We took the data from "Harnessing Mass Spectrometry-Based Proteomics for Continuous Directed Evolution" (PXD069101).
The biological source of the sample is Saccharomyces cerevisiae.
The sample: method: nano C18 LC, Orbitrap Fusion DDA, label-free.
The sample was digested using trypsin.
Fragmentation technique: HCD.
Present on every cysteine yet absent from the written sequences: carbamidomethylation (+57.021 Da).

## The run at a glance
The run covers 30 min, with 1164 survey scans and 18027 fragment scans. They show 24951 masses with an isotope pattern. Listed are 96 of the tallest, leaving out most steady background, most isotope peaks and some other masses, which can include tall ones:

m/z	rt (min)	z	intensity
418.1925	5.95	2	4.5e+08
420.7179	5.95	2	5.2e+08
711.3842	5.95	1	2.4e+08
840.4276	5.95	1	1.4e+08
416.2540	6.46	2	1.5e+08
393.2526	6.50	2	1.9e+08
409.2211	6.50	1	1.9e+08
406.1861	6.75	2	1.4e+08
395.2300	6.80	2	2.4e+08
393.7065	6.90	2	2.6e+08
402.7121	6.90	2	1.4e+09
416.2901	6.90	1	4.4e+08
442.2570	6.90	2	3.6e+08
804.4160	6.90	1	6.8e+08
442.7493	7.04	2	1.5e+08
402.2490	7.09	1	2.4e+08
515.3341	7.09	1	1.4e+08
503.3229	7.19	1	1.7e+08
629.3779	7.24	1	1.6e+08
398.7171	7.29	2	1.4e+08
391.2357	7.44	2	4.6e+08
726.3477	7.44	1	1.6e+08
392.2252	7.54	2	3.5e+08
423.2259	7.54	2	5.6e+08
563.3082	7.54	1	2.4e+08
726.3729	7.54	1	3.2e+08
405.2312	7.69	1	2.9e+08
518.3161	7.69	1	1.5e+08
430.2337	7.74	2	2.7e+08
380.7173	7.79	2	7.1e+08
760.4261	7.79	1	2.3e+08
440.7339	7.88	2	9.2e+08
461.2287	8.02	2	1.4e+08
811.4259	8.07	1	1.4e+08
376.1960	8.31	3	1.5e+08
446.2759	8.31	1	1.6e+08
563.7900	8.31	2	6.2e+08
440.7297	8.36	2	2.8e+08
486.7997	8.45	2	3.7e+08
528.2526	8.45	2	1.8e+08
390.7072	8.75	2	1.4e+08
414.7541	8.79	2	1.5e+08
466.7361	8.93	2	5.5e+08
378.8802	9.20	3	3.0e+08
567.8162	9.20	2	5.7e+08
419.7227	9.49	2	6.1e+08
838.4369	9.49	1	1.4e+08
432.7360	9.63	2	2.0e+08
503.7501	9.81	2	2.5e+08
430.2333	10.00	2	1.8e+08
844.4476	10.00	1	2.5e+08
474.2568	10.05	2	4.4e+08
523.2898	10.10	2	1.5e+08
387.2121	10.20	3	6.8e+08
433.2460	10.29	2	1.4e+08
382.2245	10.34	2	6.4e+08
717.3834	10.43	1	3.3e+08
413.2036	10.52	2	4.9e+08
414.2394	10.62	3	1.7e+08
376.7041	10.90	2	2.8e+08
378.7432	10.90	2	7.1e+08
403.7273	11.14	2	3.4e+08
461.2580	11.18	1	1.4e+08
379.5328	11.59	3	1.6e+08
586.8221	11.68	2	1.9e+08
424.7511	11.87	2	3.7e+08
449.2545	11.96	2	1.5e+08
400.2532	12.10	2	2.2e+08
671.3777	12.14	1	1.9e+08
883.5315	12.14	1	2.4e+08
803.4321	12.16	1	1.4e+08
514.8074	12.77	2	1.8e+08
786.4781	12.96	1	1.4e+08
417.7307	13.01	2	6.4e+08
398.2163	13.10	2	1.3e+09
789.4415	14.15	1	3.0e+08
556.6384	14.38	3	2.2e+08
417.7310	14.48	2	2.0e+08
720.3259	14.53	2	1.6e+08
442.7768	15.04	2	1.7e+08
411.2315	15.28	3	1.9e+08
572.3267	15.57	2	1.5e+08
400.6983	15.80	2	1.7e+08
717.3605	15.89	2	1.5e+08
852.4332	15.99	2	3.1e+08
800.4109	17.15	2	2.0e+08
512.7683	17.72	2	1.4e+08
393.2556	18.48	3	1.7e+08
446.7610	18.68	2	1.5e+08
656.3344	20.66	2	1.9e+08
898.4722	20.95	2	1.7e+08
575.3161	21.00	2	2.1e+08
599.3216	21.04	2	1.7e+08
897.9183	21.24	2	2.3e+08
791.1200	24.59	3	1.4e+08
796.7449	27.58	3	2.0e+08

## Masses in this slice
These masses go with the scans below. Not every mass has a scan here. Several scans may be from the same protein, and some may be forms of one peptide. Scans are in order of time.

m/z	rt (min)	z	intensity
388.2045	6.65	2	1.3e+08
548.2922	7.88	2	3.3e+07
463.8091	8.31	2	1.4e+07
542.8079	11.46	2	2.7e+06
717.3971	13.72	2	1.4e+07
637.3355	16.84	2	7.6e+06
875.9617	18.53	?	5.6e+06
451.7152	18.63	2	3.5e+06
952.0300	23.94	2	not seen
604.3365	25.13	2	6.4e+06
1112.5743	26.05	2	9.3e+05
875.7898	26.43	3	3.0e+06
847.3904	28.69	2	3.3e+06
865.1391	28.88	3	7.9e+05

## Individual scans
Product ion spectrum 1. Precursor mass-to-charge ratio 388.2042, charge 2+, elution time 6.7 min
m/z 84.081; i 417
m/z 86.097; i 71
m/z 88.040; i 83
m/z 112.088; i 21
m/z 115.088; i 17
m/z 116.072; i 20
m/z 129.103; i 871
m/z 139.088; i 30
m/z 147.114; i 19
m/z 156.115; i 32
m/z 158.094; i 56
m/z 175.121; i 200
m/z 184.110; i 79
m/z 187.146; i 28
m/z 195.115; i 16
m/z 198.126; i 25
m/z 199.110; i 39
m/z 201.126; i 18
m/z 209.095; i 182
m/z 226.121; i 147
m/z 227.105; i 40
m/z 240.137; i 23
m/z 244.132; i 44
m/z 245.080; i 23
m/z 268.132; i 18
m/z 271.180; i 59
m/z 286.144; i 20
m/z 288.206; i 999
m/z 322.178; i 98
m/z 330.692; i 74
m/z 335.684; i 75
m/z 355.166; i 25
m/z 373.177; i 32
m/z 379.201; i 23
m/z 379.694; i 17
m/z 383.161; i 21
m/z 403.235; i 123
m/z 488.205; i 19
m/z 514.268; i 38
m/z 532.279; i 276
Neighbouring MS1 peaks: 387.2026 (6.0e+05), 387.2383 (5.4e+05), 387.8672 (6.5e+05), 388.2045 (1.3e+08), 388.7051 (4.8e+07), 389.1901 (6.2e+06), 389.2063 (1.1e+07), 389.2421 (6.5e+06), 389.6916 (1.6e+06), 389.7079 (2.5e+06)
Assigned peaks:
175.121	y1+
288.206	y2+
403.235	y3+
201.126	b2+
373.177	b4+
488.205	b5+
158.094	y1-NH3+
271.180	y2-NH3+
240.137	b3-H2O+
355.166	b4-H2O+
379.201	precursor-H2O++
379.694	precursor-NH3++
86.097	immonium L/I
88.040	immonium D
112.088	immonium R-NH3
Matches: {"ISGDDIR": "tentative"}

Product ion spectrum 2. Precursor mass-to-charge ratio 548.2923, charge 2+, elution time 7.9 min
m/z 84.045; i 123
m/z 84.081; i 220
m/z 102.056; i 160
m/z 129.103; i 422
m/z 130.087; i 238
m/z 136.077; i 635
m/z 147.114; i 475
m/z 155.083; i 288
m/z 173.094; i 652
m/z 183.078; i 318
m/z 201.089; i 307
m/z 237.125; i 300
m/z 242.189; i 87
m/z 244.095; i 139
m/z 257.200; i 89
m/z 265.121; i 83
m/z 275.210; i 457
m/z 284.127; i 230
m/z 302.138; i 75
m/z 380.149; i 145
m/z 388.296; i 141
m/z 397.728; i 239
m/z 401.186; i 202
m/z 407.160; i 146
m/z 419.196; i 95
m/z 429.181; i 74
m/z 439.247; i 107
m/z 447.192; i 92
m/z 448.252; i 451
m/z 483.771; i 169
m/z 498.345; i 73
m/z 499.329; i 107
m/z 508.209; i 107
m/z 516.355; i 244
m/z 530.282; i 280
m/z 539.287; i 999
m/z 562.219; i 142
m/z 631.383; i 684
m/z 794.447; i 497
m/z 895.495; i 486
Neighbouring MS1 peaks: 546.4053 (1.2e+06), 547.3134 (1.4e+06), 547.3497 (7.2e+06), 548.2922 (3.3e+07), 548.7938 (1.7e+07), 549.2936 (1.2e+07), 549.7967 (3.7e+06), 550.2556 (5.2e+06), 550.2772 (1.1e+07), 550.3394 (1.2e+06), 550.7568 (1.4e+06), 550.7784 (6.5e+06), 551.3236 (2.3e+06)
Assigned peaks:
147.114	y1+
275.210	y2+
388.296	y3+
516.355	y4+
631.383	y5+
794.447	y6+
397.728	y6++
895.495	y7+
448.252	y7++
483.771	y8++
201.089	b2+
302.138	b3+
129.103	y1-H2O+
130.087	y1-NH3+
257.200	y2-H2O+
498.345	y4-H2O+
499.329	y4-NH3+
439.247	y7-H2O++
183.078	b2-H2O+
284.127	b3-H2O+
447.192	b4-H2O+
562.219	b5-H2O+
102.056	a1+
173.094	a2+
539.287	precursor-H2O++
237.125	internal TY-CO
242.189	internal IK
244.095	internal DQ
265.121	internal TY
380.149	internal TYD
407.160	internal YDQ
508.209	internal TYDQ
84.045	immonium E-H2O
84.081	immonium K-NH3
136.077	immonium Y
Matches: {"EATYDQIKK": "confident"}

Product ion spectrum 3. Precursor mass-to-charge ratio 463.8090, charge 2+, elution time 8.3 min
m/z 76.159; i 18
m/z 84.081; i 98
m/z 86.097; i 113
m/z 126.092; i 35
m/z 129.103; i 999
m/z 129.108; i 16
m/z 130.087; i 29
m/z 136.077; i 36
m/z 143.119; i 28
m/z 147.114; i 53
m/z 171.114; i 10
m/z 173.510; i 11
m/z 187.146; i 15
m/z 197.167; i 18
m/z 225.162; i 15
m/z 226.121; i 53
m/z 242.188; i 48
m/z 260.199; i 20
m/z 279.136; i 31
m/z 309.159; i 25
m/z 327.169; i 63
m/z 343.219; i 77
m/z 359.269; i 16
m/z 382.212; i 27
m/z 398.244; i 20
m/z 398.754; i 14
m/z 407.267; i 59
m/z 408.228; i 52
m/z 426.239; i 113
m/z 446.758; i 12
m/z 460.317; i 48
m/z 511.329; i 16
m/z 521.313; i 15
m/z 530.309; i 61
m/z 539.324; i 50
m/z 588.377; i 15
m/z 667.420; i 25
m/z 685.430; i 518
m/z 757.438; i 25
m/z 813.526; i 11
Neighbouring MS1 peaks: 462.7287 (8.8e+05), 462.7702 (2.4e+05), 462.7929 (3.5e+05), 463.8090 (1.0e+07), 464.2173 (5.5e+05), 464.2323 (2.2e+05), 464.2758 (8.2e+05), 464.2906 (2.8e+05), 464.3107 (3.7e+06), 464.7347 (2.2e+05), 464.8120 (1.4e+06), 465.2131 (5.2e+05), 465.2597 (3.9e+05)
Assigned peaks:
147.114	y1+
260.199	y2+
359.269	y3+
460.317	y4+
588.377	y5+
685.430	y6+
343.219	y6++
813.526	y7+
407.267	y7++
242.188	b2+
667.420	b6+
129.103	y1-H2O+
130.087	y1-NH3+
398.754	y7-NH3++
225.162	b2-NH3+
309.159	internal PQT-H2O
327.169	internal PQT
426.239	internal PQTV
539.324	internal PQTVI
84.081	immonium K-NH3
86.097	immonium L/I
Matches: {"IKPQTVIK": "confident"}

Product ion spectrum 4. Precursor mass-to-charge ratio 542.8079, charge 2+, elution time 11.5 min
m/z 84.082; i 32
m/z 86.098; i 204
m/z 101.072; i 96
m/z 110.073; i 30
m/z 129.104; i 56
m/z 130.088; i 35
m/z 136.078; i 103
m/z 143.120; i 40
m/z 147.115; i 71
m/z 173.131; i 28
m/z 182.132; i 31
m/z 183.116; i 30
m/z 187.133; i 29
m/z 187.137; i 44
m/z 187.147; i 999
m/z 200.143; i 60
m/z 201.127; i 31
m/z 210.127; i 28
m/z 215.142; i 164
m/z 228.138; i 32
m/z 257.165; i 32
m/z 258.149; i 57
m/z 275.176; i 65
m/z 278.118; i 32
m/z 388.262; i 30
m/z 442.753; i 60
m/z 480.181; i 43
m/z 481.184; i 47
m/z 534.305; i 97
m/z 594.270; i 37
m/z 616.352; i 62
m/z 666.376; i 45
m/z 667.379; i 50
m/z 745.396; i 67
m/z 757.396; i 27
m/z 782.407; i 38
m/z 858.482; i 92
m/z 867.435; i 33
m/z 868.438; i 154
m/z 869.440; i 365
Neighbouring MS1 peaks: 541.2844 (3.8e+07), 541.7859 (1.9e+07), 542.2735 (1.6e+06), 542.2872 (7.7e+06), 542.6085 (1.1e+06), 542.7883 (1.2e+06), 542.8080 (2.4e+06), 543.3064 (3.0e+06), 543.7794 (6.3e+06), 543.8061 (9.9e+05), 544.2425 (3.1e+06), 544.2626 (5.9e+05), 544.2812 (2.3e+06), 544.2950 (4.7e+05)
Assigned peaks:
147.115	y1+
442.753	y8++
201.127	b2+
130.088	y1-NH3+
183.116	b2-H2O+
173.131	a2+
84.082	immonium K-NH3
86.098	immonium L/I
110.073	immonium H
Matches: {"SLHDSLSVVK": "tentative"}

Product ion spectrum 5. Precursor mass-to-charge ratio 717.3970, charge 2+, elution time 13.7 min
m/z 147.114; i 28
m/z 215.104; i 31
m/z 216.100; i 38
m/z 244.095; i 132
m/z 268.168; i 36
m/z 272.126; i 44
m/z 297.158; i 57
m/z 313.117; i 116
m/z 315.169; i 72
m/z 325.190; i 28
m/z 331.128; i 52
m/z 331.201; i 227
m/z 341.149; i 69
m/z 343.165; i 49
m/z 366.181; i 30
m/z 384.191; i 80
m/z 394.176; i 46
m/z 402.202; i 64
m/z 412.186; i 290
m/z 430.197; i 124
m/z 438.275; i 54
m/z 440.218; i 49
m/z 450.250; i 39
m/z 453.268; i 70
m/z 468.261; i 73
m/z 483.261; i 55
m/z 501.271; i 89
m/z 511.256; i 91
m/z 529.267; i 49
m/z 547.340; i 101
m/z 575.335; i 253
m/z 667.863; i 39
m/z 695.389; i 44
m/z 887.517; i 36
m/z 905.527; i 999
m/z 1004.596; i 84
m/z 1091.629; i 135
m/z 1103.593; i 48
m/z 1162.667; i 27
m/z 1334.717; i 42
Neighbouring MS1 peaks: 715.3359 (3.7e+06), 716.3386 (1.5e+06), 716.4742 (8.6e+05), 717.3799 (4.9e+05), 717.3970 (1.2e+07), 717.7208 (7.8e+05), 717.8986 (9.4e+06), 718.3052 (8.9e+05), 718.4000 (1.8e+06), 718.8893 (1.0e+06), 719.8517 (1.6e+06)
Assigned peaks: none made
Matches: no confident match

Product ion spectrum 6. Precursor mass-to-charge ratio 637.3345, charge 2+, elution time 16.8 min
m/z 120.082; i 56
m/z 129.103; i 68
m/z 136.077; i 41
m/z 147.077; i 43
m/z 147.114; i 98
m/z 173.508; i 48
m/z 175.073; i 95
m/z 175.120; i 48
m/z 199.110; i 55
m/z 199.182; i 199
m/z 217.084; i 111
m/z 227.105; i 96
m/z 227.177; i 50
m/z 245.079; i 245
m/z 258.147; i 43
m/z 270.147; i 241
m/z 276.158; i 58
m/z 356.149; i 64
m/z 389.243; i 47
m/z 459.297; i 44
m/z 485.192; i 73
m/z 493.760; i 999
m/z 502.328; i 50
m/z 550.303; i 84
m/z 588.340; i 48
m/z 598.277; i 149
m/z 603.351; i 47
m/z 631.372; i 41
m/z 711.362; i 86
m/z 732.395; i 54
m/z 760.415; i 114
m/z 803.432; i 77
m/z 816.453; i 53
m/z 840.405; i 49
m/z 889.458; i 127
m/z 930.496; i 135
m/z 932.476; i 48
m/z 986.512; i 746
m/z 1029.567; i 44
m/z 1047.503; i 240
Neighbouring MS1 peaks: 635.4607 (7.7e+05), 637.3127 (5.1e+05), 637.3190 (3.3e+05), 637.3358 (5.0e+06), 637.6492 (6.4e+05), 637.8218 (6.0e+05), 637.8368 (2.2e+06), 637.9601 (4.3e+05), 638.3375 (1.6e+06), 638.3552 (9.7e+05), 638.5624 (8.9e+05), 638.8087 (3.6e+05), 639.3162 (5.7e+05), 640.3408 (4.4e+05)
Assigned peaks:
147.114	y1+
276.158	y2+
389.243	y3+
502.328	y4+
631.372	y5+
760.415	y6+
889.458	y7+
986.512	y8+
493.760	y8++
550.303	y9++
175.073	b2+
129.103	y1-H2O+
258.147	y2-H2O+
270.147	b3-H2O+
147.077	a2+
199.110	internal PE-CO
199.182	internal LI-CO
227.105	internal PE
227.177	internal LI
356.149	internal PEE
485.192	internal PEEE
598.277	internal PEEEL
711.362	internal PEEELI
Matches: {"SSLPEEELIEK": "confident"}
Likely interfering peptide: DEVNDLEAAGIK, 2+, precursor 637.32. Ions: b2+ 245.079, y5+ 459.297, y6+ 588.340, y8+ 816.453, y9+ 930.496, y10+ 1029.567

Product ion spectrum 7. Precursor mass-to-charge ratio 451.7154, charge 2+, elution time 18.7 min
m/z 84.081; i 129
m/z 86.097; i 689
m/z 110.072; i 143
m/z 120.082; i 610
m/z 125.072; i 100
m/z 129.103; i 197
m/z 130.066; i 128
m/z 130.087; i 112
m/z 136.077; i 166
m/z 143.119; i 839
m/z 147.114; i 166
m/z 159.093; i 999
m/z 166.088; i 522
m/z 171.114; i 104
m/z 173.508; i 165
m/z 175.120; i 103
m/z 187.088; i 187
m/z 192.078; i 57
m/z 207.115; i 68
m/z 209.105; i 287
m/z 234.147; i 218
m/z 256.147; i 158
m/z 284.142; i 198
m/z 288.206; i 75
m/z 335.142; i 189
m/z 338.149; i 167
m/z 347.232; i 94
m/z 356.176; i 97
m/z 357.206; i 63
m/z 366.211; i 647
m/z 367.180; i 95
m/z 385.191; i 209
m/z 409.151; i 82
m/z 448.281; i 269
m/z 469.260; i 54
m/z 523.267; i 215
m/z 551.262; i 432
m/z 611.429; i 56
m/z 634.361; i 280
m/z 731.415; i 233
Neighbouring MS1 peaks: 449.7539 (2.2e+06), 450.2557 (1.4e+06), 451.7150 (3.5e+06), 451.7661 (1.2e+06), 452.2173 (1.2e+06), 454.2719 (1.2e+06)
Assigned peaks:
166.088	y1+
209.105	b2+
338.149	b3+
551.262	b5+
110.072	immonium H
120.082	immonium F
159.093	immonium W
Matches: {"AHENVWF": "fairly confident"}

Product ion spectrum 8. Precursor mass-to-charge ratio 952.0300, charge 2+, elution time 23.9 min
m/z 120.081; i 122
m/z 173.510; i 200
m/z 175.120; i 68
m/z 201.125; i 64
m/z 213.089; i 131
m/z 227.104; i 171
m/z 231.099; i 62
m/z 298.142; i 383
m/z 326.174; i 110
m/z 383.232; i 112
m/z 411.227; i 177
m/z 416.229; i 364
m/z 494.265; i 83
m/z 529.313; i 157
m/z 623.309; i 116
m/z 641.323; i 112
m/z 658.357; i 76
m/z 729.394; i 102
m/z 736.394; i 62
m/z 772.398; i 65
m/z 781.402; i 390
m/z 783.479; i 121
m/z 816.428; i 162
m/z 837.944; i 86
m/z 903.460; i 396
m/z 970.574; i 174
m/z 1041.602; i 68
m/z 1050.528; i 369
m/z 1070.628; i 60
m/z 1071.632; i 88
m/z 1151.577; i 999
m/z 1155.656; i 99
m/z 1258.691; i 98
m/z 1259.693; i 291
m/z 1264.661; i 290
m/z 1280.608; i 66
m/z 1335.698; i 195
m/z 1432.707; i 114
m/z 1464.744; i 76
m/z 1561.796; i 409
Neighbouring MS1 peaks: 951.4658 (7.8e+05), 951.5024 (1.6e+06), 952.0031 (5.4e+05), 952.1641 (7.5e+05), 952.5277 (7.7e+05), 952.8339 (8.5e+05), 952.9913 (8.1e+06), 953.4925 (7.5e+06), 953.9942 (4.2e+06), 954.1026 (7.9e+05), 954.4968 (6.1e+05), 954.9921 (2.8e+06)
Assigned peaks:
970.574	b10+
1041.602	b11+
120.081	immonium F
Matches: {"KVVITAPSSSAPMFVVGVN": "doubtful"}

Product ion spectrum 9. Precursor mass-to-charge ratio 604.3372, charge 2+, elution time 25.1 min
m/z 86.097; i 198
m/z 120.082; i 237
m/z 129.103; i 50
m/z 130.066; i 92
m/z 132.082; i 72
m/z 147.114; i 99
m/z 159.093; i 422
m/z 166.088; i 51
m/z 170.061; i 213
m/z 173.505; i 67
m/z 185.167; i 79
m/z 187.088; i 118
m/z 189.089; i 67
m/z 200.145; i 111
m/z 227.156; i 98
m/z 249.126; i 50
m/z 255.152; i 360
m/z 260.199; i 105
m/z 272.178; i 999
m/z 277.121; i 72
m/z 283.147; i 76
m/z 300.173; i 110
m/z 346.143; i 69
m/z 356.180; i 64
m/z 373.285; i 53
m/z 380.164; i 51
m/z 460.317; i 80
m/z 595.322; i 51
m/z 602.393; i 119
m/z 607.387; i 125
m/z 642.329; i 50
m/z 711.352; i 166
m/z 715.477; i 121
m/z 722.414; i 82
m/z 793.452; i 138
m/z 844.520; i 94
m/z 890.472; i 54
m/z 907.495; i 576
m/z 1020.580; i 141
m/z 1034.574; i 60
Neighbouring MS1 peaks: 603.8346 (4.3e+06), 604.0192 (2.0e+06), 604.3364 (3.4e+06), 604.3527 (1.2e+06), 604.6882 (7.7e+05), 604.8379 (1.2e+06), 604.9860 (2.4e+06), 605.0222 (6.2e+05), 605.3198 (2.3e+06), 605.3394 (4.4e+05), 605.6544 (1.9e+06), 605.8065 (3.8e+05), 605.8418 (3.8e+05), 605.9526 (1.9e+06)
Assigned peaks:
147.114	y1+
260.199	y2+
602.393	y6+
715.477	y7+
844.520	y8+
129.103	y1-H2O+
346.143	b3-H2O+
189.089	a2+
86.097	immonium L/I
120.082	immonium F
Matches: {"DTFEISLAALK": "fairly confident"}
Likely interfering peptide: WINADFSLLK, 2+, precursor 603.83. Ions: b2+ 300.173, y3+ 373.285, y4+ 460.317, y5+ 607.387, y6+ 722.414, y7+ 793.452, y8+ 907.495, y9+ 1020.580

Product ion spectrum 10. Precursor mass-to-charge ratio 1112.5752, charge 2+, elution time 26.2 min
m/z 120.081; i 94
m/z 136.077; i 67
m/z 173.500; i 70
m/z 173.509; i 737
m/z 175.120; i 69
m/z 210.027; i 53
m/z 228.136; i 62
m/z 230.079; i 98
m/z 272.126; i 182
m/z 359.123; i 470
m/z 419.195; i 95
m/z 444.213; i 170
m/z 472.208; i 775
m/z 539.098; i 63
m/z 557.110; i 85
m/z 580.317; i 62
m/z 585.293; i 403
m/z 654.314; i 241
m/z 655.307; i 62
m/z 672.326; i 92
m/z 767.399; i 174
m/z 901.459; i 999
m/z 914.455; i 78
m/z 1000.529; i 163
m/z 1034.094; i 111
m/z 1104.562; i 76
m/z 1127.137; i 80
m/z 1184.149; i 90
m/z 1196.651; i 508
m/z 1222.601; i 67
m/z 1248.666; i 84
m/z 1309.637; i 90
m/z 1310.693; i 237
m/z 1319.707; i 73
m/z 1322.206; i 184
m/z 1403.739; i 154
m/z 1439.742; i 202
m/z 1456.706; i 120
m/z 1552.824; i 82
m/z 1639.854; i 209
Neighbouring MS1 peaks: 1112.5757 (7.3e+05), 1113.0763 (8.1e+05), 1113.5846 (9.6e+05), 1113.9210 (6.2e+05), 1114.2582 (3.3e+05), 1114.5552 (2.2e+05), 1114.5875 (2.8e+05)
Assigned peaks:
175.120	y1+
580.317	y4+
901.459	y7+
1000.529	y8+
1196.651	y10+
1310.693	y11+
1439.742	y12+
1552.824	y13+
1639.854	y14+
359.123	b3+
472.208	b4+
585.293	b5+
672.326	b6+
914.455	b8+
654.314	b6-H2O+
767.399	b7-H2O+
444.213	a4+
228.136	internal NL
230.079	internal DN
136.077	immonium Y
Matches: {"(ac)-SDNLLSLENPVVPSHYELR": "confident"}

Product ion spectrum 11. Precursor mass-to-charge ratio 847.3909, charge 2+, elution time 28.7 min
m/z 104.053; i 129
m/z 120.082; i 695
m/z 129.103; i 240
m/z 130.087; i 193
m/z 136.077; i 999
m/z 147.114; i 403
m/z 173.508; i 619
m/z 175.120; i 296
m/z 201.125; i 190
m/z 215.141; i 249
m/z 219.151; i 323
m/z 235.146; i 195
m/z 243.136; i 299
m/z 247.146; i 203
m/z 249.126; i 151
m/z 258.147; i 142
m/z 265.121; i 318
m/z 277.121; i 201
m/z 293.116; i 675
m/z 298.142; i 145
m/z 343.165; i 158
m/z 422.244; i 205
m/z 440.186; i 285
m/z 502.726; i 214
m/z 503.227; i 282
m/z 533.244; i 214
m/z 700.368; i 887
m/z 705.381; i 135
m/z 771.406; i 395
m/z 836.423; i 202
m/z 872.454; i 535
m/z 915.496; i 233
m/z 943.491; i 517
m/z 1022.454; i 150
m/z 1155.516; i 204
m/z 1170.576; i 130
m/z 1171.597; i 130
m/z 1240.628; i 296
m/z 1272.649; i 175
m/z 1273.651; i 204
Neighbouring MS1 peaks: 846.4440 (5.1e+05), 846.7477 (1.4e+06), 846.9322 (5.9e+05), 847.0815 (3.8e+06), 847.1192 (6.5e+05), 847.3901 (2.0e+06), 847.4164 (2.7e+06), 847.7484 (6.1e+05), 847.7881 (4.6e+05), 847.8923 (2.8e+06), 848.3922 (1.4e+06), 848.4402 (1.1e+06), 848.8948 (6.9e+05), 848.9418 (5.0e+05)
Assigned peaks: none made
Matches: unidentified

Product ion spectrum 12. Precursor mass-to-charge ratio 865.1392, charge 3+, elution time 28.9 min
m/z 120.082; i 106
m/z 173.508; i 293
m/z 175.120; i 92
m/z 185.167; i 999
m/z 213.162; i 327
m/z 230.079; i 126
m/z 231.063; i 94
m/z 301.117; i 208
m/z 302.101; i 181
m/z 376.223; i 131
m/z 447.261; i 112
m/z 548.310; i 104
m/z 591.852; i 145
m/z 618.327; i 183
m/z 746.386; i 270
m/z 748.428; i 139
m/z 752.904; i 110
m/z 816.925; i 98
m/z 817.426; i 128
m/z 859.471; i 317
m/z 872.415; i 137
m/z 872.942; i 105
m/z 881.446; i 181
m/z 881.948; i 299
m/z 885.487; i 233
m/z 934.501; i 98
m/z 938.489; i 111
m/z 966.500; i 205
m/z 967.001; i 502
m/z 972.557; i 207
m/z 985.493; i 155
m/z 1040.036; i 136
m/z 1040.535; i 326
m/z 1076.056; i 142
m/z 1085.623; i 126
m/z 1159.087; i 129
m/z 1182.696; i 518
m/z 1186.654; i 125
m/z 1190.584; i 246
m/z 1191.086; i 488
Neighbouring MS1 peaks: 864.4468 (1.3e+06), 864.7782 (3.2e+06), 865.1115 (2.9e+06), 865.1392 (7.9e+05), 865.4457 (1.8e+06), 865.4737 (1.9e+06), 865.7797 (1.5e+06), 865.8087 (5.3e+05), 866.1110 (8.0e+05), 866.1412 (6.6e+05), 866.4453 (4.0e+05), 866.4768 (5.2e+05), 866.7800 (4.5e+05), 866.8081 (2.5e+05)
Assigned peaks:
175.120	y1+
618.327	y5+
746.386	y6+
859.471	y7+
972.557	y8+
1182.696	y10+
591.852	y10++
748.428	y13++
872.415	b8+
985.493	b9+
Matches: {"IGTINEEDILANQPLLLQSIQDR": "fairly confident"}

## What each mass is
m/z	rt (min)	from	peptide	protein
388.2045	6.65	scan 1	ISGDDIR (only a guess)	TCP1, if the peptide is right
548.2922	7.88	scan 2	EATYDQIKK	TDH1
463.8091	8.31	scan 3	IKPQTVIK	ILV2
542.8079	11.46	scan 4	SLHDSLSVVK (uncertain)	TCP1, if the peptide is right
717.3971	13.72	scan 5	no label	-
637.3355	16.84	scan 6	SSLPEEELIEK	SER3
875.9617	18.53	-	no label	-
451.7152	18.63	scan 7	AHENVWF	RPS29B (or a close relative)
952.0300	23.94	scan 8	KVVITAPSSSAPMFVVGVN (only a guess)	TDH1, if the peptide is right
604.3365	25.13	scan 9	DTFEISLAALK	ZTA1
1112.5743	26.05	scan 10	(ac)-SDNLLSLENPVVPSHYELR	TMA108
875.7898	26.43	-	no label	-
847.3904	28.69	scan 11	no label	-
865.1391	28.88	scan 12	IGTINEEDILANQPLLLQSIQDR	NAP1